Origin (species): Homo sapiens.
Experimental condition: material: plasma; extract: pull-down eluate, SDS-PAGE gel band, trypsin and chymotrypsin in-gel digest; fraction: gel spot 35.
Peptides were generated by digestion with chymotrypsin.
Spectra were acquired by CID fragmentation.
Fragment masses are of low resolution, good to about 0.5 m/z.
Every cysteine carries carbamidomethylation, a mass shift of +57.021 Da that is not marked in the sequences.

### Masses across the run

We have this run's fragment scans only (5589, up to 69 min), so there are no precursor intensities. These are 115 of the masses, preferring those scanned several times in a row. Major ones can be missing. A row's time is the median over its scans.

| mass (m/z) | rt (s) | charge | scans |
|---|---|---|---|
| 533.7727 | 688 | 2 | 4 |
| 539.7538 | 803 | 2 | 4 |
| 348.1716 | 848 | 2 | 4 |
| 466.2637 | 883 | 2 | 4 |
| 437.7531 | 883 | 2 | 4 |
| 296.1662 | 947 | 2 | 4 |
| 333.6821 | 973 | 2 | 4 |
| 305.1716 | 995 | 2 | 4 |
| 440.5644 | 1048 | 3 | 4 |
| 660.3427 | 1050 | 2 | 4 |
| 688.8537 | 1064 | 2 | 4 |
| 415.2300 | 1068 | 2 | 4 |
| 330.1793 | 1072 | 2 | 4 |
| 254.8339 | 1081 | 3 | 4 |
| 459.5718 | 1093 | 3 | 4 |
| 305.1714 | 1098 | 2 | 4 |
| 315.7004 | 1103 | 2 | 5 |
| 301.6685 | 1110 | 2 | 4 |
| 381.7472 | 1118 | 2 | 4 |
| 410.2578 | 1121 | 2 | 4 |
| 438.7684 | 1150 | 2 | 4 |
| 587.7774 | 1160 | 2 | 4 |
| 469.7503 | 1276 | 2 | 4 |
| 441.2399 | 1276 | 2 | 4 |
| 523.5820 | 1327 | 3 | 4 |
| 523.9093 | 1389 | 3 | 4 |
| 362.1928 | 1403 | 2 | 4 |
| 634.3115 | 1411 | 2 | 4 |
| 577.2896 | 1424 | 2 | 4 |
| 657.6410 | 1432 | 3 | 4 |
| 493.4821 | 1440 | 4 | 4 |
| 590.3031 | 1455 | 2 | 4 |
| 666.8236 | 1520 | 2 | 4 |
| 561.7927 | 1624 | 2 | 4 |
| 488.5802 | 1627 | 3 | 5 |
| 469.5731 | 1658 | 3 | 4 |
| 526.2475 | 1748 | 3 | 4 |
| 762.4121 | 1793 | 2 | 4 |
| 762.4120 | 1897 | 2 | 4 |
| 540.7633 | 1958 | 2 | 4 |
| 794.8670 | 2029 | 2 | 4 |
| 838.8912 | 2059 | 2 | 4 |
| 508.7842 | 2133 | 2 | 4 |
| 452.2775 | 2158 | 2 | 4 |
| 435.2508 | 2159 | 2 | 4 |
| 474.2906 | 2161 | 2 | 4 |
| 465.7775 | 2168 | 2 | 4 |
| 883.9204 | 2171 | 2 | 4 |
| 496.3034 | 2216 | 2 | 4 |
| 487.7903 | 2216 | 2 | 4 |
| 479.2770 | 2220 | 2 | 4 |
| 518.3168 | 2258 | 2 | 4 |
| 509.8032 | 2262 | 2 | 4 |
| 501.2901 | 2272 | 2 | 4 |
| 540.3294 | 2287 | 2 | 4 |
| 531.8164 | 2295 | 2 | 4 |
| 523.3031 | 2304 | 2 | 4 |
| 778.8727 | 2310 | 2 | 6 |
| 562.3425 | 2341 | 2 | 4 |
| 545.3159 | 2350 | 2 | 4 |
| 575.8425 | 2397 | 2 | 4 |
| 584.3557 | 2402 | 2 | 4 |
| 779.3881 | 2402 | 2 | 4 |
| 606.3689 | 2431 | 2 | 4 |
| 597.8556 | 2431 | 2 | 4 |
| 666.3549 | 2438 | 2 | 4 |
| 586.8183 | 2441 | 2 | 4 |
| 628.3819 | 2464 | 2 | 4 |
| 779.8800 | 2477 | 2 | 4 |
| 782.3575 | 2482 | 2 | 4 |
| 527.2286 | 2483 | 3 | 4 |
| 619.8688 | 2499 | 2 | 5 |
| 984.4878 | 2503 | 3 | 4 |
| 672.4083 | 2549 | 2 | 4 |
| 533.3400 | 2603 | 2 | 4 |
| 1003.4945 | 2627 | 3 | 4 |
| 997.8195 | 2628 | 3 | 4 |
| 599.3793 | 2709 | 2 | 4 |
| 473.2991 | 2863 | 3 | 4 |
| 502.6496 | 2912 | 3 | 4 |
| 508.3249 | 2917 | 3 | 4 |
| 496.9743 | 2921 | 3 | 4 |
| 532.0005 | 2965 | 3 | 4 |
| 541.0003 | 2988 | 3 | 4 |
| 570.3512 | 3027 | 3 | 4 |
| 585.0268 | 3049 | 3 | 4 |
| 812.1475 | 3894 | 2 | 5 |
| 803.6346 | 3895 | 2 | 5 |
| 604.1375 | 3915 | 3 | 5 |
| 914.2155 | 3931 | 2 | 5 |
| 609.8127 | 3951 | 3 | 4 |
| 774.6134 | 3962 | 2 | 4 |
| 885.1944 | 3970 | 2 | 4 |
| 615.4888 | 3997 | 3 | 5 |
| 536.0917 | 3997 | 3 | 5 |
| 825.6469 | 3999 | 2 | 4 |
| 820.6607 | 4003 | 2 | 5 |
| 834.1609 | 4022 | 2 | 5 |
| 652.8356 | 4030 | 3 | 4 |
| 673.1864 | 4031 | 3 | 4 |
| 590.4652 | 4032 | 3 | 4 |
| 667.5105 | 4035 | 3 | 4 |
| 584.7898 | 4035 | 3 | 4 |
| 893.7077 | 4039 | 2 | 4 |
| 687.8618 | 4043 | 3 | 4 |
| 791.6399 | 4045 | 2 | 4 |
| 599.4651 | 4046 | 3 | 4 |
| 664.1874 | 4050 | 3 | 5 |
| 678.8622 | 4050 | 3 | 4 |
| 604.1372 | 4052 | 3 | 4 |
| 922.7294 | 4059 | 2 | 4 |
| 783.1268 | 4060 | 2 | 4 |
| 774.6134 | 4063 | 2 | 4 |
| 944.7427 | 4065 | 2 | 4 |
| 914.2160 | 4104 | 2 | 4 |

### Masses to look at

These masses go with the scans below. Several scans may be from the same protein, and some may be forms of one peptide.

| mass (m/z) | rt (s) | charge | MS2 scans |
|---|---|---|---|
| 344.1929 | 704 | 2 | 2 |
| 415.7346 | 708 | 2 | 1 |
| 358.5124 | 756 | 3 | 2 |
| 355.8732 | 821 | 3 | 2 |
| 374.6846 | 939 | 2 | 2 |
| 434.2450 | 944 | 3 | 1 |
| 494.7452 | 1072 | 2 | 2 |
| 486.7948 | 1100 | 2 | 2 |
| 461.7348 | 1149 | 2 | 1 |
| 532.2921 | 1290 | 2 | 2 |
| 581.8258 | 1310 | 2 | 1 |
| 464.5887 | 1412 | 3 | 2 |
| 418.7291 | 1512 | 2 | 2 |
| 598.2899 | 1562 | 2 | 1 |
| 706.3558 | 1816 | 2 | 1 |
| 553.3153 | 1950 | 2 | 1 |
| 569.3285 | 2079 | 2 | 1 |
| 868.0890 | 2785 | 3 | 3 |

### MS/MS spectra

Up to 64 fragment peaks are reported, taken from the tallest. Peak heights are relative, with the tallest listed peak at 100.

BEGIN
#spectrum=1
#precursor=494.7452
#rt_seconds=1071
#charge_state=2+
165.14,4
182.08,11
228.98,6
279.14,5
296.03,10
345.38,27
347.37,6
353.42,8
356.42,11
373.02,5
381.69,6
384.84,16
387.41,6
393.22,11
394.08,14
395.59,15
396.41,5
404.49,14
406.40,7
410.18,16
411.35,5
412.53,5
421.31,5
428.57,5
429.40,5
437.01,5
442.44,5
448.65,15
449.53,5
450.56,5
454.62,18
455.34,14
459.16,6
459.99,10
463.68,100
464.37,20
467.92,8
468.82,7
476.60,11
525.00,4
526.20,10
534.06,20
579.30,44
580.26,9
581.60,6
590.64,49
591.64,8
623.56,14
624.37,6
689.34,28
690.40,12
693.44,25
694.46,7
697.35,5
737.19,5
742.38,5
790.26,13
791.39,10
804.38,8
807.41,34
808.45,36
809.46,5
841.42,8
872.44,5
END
Interpreted peaks:
  182.08 y1+
  296.03 y2+
  410.18 y3+
  580.26 y5+
  804.38 y7+
  579.30 b6+
  693.44 b7+
  807.41 b8+
  279.14 y2-NH3+
  393.22 y3-NH3+
  411.35 y3+ iso1
  694.46 b7+ iso1
Top candidate: ALSHAVNNY
Assignment confidence: confident, 99%
Not ruled out: none
Protein: Apolipoprotein B-100 (APOB, P04114)

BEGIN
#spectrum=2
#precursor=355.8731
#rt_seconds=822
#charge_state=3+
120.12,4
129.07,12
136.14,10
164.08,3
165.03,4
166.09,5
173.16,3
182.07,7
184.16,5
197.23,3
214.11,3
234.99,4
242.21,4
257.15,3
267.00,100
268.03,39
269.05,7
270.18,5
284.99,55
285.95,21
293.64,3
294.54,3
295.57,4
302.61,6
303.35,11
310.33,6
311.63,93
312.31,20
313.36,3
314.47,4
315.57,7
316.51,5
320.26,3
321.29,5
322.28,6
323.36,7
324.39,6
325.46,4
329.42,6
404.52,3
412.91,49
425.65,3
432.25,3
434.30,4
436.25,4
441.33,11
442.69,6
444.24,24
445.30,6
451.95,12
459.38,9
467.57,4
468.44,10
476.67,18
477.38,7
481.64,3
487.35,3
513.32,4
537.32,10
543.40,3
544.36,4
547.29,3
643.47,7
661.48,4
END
Interpreted peaks:
  182.07 y1+
  311.63 y5++
  412.91 y7++
  476.67 y8++
  242.21 b2+
  444.24 b4+
  136.14 immonium Y
  445.30 b4+ iso1
Top candidate: LKSDGRVKY
Assignment confidence: confident, 99%
Not ruled out: none
Protein: Apolipoprotein B-100 (APOB, P04114)

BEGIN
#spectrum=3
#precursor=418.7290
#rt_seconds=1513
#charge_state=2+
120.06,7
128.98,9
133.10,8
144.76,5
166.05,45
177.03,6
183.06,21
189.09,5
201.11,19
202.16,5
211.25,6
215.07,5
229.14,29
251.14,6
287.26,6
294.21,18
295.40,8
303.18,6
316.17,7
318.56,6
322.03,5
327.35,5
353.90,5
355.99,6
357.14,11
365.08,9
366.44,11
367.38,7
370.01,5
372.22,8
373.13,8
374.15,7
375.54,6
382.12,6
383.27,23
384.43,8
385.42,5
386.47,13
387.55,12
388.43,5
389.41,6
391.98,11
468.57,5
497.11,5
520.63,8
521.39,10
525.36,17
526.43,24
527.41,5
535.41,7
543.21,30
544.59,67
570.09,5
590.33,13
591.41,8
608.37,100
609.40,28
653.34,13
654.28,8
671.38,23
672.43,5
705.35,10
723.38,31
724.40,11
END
Interpreted peaks:
  166.05 y1+
  294.21 y2+
  521.39 y4+
  608.37 y5+
  723.38 y6+
  229.14 b2+
  316.17 b3+
  543.21 b5+
  671.38 b6+
  590.33 y5-H2O+
  705.35 y6-H2O+
  525.36 b5-H2O+
  653.34 b6-H2O+
  201.11 a2+
  120.06 immonium F
  609.40 y5+ iso1
  672.43 b6+ iso1
  724.40 y6+ iso1
Top candidate: LDSNIKF
Assignment confidence: confident, 99%
Not ruled out: none
Protein: Apolipoprotein B-100 (APOB, P04114)

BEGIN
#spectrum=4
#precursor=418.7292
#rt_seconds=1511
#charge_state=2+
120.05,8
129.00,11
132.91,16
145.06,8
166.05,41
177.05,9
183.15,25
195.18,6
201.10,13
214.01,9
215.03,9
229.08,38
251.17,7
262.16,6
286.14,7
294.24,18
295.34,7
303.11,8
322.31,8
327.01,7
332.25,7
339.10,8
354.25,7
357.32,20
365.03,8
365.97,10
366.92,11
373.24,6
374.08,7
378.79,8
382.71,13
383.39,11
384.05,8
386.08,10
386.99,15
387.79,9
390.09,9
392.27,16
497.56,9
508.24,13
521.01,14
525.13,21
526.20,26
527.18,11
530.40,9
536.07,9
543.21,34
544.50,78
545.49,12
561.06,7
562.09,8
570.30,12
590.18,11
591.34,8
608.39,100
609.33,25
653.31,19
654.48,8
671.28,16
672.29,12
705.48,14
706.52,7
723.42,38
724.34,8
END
The same precursor as scan 3 and at about the same time. The peaks in common include scan 3's b2+, b5+, b6+, y1+, y2+, y5+ and y6+.
Interpreted peaks:
  166.05 y1+
  294.24 y2+
  608.39 y5+
  723.42 y6+
  229.08 b2+
  543.21 b5+
  671.28 b6+
  525.13 b5-H2O+
  526.20 b5-NH3+
  653.31 b6-H2O+
  201.10 a2+
  120.05 immonium F
  527.18 b5-NH3+ iso1
  609.33 y5+ iso1
  654.48 b6-H2O+ iso1
  724.34 y6+ iso1
Top candidate: LDSNIKF
Assignment confidence: confident, 99%
Not ruled out: none
Protein: Apolipoprotein B-100 (APOB, P04114)

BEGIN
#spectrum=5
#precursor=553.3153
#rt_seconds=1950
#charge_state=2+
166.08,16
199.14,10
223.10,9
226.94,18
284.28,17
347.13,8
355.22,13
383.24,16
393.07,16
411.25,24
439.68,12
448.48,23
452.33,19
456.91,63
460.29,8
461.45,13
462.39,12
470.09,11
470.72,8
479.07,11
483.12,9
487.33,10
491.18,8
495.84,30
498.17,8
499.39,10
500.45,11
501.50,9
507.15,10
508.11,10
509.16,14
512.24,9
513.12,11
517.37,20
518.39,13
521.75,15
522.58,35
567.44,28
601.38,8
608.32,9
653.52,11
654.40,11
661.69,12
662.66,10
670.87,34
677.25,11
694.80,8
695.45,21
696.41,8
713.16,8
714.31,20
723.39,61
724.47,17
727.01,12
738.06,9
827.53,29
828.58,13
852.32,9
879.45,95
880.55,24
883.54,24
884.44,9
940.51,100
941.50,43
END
Interpreted peaks:
  166.08 y1+
  393.07 y3+
  608.32 y5+
  723.39 y6+
  879.45 y8+
  284.28 b3+
  383.24 b4+
  498.17 b5+
  713.16 b7+
  827.53 b8+
  940.51 b9+
  695.45 b7-H2O+
  199.14 a2+
  355.22 a4+
  724.47 y6+ iso1
  828.58 b8+ iso1
  880.55 y8+ iso1
  941.50 b9+ iso1
Top candidate: ILGVDSKNIF
Assignment confidence: confident, 99%
Not ruled out: none
Protein: Apolipoprotein B-100 (APOB, P04114)

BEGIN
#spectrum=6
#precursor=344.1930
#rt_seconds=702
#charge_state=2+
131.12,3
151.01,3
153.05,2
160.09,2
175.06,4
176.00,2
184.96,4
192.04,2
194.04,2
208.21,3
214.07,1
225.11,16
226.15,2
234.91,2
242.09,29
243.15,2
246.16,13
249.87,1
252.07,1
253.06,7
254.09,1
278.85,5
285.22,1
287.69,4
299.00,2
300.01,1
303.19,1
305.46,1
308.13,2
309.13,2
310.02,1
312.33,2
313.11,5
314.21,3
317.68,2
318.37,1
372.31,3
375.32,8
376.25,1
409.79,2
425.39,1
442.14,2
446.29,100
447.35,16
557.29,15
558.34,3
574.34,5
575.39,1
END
Interpreted peaks:
  375.32 y3+
  446.29 y4+
  574.34 y6+
  287.69 y6++
  184.96 b2+
  242.09 b3+
  313.11 b4+
  557.29 y6-NH3+
  225.11 b3-NH3+
  376.25 y3+ iso1
  447.35 y4+ iso1
  558.34 y6-NH3+ iso1
  575.39 y6+ iso1
Top candidate: LAGARAE
Assignment confidence: fairly confident, 95%
Not ruled out: none
Protein: Apolipoprotein B-100 (APOB, P04114)

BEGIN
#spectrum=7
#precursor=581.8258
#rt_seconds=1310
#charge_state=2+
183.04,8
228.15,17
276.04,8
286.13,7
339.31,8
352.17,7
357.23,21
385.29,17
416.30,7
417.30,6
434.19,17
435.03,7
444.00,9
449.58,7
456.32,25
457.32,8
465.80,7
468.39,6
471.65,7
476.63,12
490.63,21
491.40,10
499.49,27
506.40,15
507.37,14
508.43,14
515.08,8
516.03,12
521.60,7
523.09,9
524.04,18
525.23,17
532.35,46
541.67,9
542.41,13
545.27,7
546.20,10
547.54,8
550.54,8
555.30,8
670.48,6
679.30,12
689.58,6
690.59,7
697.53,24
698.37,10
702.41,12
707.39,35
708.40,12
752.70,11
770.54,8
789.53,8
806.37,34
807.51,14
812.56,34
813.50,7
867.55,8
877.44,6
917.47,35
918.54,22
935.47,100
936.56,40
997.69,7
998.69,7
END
Interpreted peaks:
  707.39 y6+
  806.37 y7+
  935.47 y8+
  468.39 y8++
  532.35 y9++
  228.15 b2+
  357.23 b3+
  456.32 b4+
  697.53 b6+
  812.56 b7+
  997.69 b9+
  499.49 b9++
  339.31 b3-H2O+
  457.32 b4+ iso1
  698.37 b6+ iso1
  708.40 y6+ iso1
  807.51 y7+ iso1
  813.50 b7+ iso1
  936.56 y8+ iso1
Top candidate: VKEVKIDGQF
Assignment confidence: confident, 99%
Not ruled out: none
Protein: Apolipoprotein B-100 (APOB, P04114)

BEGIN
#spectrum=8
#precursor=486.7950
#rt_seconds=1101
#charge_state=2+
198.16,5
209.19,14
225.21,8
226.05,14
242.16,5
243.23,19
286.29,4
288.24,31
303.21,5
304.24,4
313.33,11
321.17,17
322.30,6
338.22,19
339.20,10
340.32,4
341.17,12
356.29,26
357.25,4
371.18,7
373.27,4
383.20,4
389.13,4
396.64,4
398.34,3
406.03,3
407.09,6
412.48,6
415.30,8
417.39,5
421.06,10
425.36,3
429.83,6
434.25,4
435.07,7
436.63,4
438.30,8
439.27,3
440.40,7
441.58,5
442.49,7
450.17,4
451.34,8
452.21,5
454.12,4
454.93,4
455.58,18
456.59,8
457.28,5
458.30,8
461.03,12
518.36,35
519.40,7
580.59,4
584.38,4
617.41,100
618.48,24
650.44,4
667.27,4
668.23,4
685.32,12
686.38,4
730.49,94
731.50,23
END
Interpreted peaks:
  288.24 y2+
  417.39 y3+
  518.36 y4+
  617.41 y5+
  730.49 y6+
  243.23 b2+
  356.29 b3+
  685.32 b6+
  225.21 b2-H2O+
  226.05 b2-NH3+
  338.22 b3-H2O+
  438.30 b4-NH3+
  357.25 b3+ iso1
  439.27 b4-NH3+ iso1
  519.40 y4+ iso1
  618.48 y5+ iso1
  686.38 b6+ iso1
  731.50 y6+ iso1
Top candidate: NKLVTELR
Assignment confidence: confident, 99%
Not ruled out: none
Protein: Apolipoprotein B-100 (APOB, P04114)

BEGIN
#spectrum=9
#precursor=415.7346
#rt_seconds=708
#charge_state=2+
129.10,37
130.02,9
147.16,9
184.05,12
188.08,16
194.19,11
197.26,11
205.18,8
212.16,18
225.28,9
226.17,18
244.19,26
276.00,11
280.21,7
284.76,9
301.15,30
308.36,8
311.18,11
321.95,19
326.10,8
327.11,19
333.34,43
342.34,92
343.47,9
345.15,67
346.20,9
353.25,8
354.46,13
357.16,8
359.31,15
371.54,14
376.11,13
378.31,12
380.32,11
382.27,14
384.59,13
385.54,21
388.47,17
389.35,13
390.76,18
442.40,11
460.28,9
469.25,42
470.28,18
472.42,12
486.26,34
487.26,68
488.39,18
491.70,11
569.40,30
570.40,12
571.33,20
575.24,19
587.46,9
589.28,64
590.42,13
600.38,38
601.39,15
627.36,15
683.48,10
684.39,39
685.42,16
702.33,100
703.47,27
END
Interpreted peaks:
  147.16 y1+
  244.19 y2+
  345.15 y3+
  460.28 y4+
  589.28 y5+
  702.33 y6+
  486.26 b4+
  684.39 b6+
  129.10 y1-H2O+
  226.17 y2-H2O+
  353.25 b3-H2O+
  469.25 b4-NH3+
  470.28 b4-NH3+ iso1
  590.42 y5+ iso1
  685.42 b6+ iso1
  703.47 y6+ iso1
Top candidate: KLEDTPK
Assignment confidence: confident, 99%
Not ruled out: none
Protein: Apolipoprotein B-100 (APOB, P04114)

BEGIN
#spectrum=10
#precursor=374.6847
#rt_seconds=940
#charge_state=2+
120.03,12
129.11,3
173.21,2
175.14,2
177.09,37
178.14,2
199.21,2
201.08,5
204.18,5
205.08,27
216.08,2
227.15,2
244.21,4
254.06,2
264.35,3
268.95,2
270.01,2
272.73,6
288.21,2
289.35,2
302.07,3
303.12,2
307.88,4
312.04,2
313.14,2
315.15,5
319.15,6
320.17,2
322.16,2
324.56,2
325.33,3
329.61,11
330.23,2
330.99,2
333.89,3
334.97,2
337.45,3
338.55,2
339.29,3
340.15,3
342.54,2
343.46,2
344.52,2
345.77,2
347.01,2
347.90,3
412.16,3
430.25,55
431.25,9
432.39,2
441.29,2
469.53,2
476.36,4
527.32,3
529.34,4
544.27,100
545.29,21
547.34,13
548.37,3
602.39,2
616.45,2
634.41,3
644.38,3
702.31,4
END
Interpreted peaks:
  204.18 y2+
  430.25 y4+
  544.27 y5+
  205.08 b2+
  319.15 b3+
  545.29 b5+
  602.39 b6+
  129.11 y1-H2O+
  315.15 y3-H2O+
  412.16 y4-H2O+
  302.07 b3-NH3+
  177.09 a2+
  120.03 immonium F
  431.25 y4+ iso1
Top candidate: GFNPEGK
Assignment confidence: confident, 99%
Not ruled out: none
Protein: Apolipoprotein B-100 (APOB, P04114)

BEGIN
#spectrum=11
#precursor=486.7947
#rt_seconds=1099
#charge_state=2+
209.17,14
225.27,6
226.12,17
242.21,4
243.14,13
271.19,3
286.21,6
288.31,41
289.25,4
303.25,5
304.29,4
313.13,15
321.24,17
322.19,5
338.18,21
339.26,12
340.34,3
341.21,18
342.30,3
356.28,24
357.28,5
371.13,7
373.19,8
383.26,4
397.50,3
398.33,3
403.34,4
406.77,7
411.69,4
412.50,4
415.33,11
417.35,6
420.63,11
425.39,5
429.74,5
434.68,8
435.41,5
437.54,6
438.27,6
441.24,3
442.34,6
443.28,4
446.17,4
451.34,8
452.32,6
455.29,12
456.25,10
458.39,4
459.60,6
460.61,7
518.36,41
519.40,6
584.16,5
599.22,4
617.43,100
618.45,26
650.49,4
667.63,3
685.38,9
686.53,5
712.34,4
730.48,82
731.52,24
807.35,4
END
Same precursor as scan 8 and at about the same time. The peaks in common include scan 8's b2+, b3+, b6+, y2+, y3+, y4+, y5+ and y6+.
Interpreted peaks:
  288.31 y2+
  417.35 y3+
  518.36 y4+
  617.43 y5+
  730.48 y6+
  243.14 b2+
  356.28 b3+
  455.29 b4+
  685.38 b6+
  271.19 y2-NH3+
  225.27 b2-H2O+
  226.12 b2-NH3+
  338.18 b3-H2O+
  438.27 b4-NH3+
  357.28 b3+ iso1
  519.40 y4+ iso1
  618.45 y5+ iso1
  686.53 b6+ iso1
  731.52 y6+ iso1
Top candidate: NKLVTELR
Assignment confidence: confident, 99%
Not ruled out: none
Protein: Apolipoprotein B-100 (APOB, P04114)

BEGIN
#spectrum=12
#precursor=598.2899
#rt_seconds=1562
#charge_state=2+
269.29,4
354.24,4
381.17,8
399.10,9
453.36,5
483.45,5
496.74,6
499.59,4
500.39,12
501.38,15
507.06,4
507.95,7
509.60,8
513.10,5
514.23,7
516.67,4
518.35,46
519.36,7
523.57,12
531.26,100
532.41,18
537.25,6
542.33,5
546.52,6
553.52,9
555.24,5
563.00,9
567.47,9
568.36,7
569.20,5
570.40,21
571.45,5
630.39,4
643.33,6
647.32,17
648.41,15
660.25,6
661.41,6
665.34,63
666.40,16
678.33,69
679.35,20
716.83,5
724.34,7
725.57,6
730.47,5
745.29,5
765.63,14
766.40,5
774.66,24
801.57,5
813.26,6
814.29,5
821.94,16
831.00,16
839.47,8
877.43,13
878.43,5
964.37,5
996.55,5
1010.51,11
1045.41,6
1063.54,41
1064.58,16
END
Interpreted peaks:
  531.26 y5+
  678.33 y6+
  1010.51 y9+
  518.35 b5+
  665.34 b6+
  877.43 b8+
  964.37 b9+
  1063.54 b10+
  514.23 y5-NH3+
  660.25 y6-H2O+
  354.24 b4-NH3+
  647.32 b6-H2O+
  745.29 b7-NH3+
  519.36 b5+ iso1
  532.41 y5+ iso1
  666.40 b6+ iso1
  679.35 y6+ iso1
  878.43 b8+ iso1
  1064.58 b10+ iso1
Top candidate: GKQGFFPDSVN
Assignment confidence: confident, 99%
Not ruled out: none
Protein: Apolipoprotein B-100 (APOB, P04114)

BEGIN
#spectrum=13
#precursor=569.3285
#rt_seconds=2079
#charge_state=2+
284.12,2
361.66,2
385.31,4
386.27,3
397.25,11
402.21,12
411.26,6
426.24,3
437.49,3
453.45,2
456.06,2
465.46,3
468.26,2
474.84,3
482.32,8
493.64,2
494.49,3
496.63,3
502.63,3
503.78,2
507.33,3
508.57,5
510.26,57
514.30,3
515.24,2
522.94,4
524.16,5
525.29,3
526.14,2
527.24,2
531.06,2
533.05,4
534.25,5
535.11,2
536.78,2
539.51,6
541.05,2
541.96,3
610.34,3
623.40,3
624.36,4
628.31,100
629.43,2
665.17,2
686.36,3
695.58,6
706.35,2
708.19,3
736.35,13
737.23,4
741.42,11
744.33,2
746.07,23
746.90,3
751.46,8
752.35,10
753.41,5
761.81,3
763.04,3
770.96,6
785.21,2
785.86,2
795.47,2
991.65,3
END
Interpreted peaks:
  402.21 y4+
  628.31 y6+
  741.42 y7+
  284.12 b3+
  397.25 b4+
  510.26 b5+
  736.35 b7+
  991.65 b10+
  610.34 y6-H2O+
  482.32 a5+
  629.43 y6+ iso1
  737.23 b7+ iso1
Top candidate: LVALIPEPSAQ
Assignment confidence: confident, 99%
Not ruled out: none
Protein: Apolipoprotein B-100 (APOB, P04114)

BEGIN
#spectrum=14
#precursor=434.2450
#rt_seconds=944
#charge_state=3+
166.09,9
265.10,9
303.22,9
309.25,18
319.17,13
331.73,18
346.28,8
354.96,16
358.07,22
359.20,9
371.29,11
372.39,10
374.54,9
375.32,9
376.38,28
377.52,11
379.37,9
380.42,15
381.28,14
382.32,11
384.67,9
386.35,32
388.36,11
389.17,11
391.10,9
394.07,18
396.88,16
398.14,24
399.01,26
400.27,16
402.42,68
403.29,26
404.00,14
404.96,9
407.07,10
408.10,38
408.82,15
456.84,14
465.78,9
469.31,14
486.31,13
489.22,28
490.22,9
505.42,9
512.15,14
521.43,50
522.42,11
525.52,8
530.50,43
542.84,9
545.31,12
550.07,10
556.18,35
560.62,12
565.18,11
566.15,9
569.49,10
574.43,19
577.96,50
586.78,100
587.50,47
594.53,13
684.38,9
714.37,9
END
Interpreted peaks:
  376.38 y3+
  489.22 y4+
  358.07 y6++
  408.10 y7++
  530.50 y9++
  586.78 y10++
  371.29 b3+
  486.31 b4+
  684.38 b6+
  407.07 b7++
  490.22 y4+ iso1
Top candidate: KLEDTPKINSR
Assignment confidence: confident, 99%
Not ruled out: none
Protein: Apolipoprotein B-100 (APOB, P04114)

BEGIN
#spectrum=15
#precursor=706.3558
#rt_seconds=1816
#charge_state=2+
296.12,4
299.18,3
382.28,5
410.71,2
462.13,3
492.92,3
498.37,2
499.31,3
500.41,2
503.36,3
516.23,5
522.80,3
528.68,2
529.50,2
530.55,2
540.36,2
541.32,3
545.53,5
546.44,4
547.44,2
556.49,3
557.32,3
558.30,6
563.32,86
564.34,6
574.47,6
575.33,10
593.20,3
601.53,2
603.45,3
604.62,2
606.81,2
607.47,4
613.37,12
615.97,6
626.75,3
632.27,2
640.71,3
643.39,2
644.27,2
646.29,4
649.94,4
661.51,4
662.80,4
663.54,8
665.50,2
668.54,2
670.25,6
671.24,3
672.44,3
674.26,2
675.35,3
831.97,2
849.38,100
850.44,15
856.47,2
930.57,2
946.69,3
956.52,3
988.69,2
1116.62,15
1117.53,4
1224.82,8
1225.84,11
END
Interpreted peaks:
  296.12 y2+
  563.32 y5+
  613.37 y10++
  603.45 b5+
  849.38 b7+
  1116.62 b10+
  575.33 a5+
  564.34 y5+ iso1
  850.44 b7+ iso1
  1117.53 b10+ iso1
Top candidate: SVCKQVFPGLNY
Assignment confidence: confident, 98%
Not ruled out: none
Protein: Apolipoprotein B-100 (APOB, P04114)

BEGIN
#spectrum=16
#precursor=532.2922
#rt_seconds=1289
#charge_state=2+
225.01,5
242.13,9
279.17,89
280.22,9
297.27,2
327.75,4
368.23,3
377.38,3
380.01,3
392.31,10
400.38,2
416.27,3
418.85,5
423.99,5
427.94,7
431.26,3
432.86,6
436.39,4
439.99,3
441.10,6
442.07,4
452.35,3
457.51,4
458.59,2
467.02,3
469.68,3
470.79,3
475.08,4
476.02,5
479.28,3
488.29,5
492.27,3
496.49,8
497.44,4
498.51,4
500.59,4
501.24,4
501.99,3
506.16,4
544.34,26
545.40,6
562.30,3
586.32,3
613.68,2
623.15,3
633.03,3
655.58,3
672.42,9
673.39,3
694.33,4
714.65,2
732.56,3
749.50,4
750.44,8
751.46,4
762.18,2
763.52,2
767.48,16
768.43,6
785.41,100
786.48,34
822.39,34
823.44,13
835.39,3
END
Interpreted peaks:
  279.17 y2+
  392.31 y3+
  479.28 y4+
  694.33 y7+
  822.39 y8+
  242.13 b2+
  672.42 b7+
  785.41 b8+
  225.01 b2-NH3+
  767.48 b8-H2O+
  673.39 b7+ iso1
  786.48 b8+ iso1
  823.44 y8+ iso1
Top candidate: LQKASGSLPY
Assignment confidence: confident, 99%
Not ruled out: none
Protein: Apolipoprotein B-100 (APOB, P04114)

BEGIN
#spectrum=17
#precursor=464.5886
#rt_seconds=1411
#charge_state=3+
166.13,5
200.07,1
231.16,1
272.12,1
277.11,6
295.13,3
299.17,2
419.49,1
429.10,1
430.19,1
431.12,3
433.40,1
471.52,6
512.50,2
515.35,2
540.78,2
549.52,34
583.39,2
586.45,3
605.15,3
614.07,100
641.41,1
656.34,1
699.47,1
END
Interpreted peaks:
  166.13 y1+
  295.13 y2+
  515.35 b5+
  586.45 b6+
  471.52 b9++
  549.52 b11++
  614.07 b12++
  277.11 y2-H2O+
Top candidate: KADTVAKVQGVEF
Assignment confidence: confident, 99%
Not ruled out: none
Protein: Apolipoprotein B-100 (APOB, P04114)

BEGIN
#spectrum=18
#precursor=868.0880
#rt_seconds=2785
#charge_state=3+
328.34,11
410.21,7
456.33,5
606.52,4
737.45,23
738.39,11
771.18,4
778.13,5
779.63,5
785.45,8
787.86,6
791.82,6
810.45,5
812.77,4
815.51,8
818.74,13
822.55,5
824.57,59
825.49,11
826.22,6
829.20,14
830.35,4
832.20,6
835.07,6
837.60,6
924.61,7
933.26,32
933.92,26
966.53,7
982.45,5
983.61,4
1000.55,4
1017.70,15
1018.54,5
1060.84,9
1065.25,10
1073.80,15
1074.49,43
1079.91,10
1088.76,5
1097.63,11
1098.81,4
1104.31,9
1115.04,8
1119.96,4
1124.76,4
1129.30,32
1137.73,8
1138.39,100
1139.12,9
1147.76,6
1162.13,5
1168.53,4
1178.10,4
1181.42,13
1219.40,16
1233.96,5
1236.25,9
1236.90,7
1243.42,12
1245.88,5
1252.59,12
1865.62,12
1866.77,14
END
Interpreted peaks:
  933.26 y8+
  1236.90 y21++
  1138.39 b9+
  835.07 b14++
  1178.10 b20++
Top candidate: KYNRQSM(ox)TLSSEVQIPDFDVDL at M+1
Assignment confidence: tentative, 40%
Not ruled out: none
Protein: Apolipoprotein B-100 (APOB, P04114), if the peptide is right

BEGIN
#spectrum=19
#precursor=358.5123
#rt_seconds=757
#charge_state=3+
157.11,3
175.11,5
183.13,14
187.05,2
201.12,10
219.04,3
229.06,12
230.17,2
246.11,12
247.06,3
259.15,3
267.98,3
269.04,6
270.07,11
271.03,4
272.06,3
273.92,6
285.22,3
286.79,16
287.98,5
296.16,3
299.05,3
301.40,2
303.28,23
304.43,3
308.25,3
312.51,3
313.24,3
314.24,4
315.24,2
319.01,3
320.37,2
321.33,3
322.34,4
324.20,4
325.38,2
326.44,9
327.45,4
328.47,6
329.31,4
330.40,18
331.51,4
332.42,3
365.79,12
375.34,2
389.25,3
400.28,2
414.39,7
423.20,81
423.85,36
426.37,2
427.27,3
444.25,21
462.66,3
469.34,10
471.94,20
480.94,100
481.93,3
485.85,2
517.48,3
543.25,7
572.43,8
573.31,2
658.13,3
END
Interpreted peaks:
  175.11 y1+
  303.28 y2+
  572.43 y5+
  286.79 y5++
  330.40 y6++
  365.79 y7++
  423.20 y8++
  480.94 y9++
  229.06 b2+
  471.94 y9-H2O++
  201.12 a2+
  573.31 y5+ iso1
Top candidate: LDDASPGDKR
Assignment confidence: confident, 99%
Not ruled out: none
Protein: Apolipoprotein B-100 (APOB, P04114)

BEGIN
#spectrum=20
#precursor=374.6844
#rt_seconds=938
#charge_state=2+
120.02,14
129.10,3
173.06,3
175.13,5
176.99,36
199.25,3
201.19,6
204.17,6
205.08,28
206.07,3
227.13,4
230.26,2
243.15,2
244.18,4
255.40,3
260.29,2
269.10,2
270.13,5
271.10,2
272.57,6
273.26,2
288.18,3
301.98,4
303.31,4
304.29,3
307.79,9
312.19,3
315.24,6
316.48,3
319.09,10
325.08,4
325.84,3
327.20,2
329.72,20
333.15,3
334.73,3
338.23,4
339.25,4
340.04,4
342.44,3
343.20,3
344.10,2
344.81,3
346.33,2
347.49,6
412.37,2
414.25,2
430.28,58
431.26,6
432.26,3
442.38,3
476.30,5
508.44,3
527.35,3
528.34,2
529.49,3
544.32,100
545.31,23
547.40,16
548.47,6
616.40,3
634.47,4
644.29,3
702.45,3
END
The same precursor as scan 10 and at about the same time. The peaks in common include that scan's b2+, b3+, b5+, y2+, y4+ and y5+.
Interpreted peaks:
  204.17 y2+
  333.15 y3+
  430.28 y4+
  544.32 y5+
  205.08 b2+
  319.09 b3+
  545.31 b5+
  129.10 y1-H2O+
  315.24 y3-H2O+
  176.99 a2+
  120.02 immonium F
  431.26 y4+ iso1
Top candidate: GFNPEGK
Assignment confidence: confident, 99%
Not ruled out: none
Protein: Apolipoprotein B-100 (APOB, P04114)

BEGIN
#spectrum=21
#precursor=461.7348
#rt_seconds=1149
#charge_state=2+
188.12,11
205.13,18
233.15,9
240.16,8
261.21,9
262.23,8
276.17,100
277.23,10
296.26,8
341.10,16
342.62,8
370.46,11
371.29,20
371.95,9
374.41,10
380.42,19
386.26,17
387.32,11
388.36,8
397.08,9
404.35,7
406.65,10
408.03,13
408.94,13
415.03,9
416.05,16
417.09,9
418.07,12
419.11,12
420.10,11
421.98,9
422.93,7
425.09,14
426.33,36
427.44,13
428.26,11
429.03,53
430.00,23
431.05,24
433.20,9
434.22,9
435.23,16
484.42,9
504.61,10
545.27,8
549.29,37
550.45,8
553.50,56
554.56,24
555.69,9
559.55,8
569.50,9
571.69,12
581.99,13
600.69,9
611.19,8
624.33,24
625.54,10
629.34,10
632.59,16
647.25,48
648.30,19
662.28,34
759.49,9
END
Interpreted peaks:
  276.17 y2+
  549.29 y5+
  662.28 y6+
  759.49 y7+
  380.42 y7++
  261.21 b2+
  647.25 b6+
  629.34 b6-H2O+
  233.15 a2+
  550.45 y5+ iso1
  648.30 b6+ iso1
Top candidate: YPLTGDTR
Assignment confidence: fairly confident, 95%
Not ruled out: none
Protein: Apolipoprotein B-100 (APOB, P04114)

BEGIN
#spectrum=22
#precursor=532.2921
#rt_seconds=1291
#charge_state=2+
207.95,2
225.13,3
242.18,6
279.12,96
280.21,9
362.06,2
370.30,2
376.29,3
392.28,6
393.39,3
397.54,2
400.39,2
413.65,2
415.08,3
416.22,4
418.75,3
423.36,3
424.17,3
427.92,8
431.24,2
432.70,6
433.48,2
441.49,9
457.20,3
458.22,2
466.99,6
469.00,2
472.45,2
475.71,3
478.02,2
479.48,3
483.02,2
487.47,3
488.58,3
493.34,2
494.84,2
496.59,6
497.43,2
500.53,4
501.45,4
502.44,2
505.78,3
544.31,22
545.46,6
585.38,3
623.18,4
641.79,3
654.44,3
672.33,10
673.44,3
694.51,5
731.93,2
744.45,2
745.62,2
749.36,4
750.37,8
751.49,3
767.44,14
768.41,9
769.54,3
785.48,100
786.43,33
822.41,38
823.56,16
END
Same precursor as scan 16 and at about the same time. The peaks in common include that scan's b2+, b7+, b8+, y2+, y3+ and y8+.
Interpreted peaks:
  279.12 y2+
  392.28 y3+
  822.41 y8+
  242.18 b2+
  370.30 b3+
  441.49 b4+
  585.38 b6+
  672.33 b7+
  785.48 b8+
  225.13 b2-NH3+
  423.36 b4-H2O+
  654.44 b7-H2O+
  767.44 b8-H2O+
  673.44 b7+ iso1
  786.43 b8+ iso1
  823.56 y8+ iso1
Top candidate: LQKASGSLPY
Assignment confidence: confident, 99%
Not ruled out: none
Protein: Apolipoprotein B-100 (APOB, P04114)

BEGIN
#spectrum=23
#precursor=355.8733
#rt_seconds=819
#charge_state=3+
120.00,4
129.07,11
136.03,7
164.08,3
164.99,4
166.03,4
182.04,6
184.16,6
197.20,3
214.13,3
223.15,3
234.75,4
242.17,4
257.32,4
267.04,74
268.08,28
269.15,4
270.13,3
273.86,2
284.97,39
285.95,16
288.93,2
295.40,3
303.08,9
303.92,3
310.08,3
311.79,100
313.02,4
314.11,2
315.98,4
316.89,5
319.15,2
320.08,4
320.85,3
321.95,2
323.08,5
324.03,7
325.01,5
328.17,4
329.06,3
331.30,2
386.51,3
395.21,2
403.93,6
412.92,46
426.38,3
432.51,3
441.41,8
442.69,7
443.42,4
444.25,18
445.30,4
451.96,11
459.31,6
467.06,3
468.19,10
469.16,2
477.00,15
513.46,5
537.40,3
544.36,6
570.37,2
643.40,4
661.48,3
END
Same precursor as scan 2 and at about the same time. Shared peaks include scan 2's b4+, y1+, y5++, y7++ and y8++.
Interpreted peaks:
  182.04 y1+
  310.08 y2+
  311.79 y5++
  412.92 y7++
  477.00 y8++
  444.25 b4+
  468.19 y8-H2O++ or y8-NH3++
  136.03 immonium Y
  445.30 b4+ iso1
Top candidate: LKSDGRVKY
Assignment confidence: confident, 99%
Not ruled out: none
Protein: Apolipoprotein B-100 (APOB, P04114)

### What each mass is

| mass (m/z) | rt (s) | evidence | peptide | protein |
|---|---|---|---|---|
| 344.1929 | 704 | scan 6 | LAGARAE | APOB |
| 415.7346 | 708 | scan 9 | KLEDTPK | APOB |
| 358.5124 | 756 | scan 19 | LDDASPGDKR | APOB |
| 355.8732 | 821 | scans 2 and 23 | LKSDGRVKY | APOB |
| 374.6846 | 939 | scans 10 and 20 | GFNPEGK | APOB |
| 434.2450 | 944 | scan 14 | KLEDTPKINSR | APOB |
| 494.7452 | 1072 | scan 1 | ALSHAVNNY | APOB |
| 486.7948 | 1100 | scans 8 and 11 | NKLVTELR | APOB |
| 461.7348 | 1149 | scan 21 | YPLTGDTR | APOB |
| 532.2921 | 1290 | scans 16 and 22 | LQKASGSLPY | APOB |
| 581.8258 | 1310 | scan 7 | VKEVKIDGQF | APOB |
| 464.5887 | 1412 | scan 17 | KADTVAKVQGVEF | APOB |
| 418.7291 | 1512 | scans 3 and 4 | LDSNIKF | APOB |
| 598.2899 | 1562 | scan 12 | GKQGFFPDSVN | APOB |
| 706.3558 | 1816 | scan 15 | SVCKQVFPGLNY | APOB |
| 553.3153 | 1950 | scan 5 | ILGVDSKNIF | APOB |
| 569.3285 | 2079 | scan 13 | LVALIPEPSAQ | APOB |
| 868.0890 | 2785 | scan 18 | KYNRQSM(ox)TLSSEVQIPDFDVDL at M+1 (only a guess) | APOB, if the peptide is right |

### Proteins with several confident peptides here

- Scans 1, 2, 3, 4, 5, 6, 7, 8, 9, 10, 11, 12, 13, 14, 15, 16, 17, 19, 20, 21, 22 and 23: 17 peptides of Apolipoprotein B-100 (APOB, P04114). These scans cover residues 22-28, 104-110, 287-297, 349-356, 414-424, 444-452, 549-558, 706-716, 964-975, 993-1000, 1238-1247, 1279-1287, 1431-1437, 1481-1490, 1718-1727 and 1852-1864 of its 4563 residues. Scan 18 may belong here too.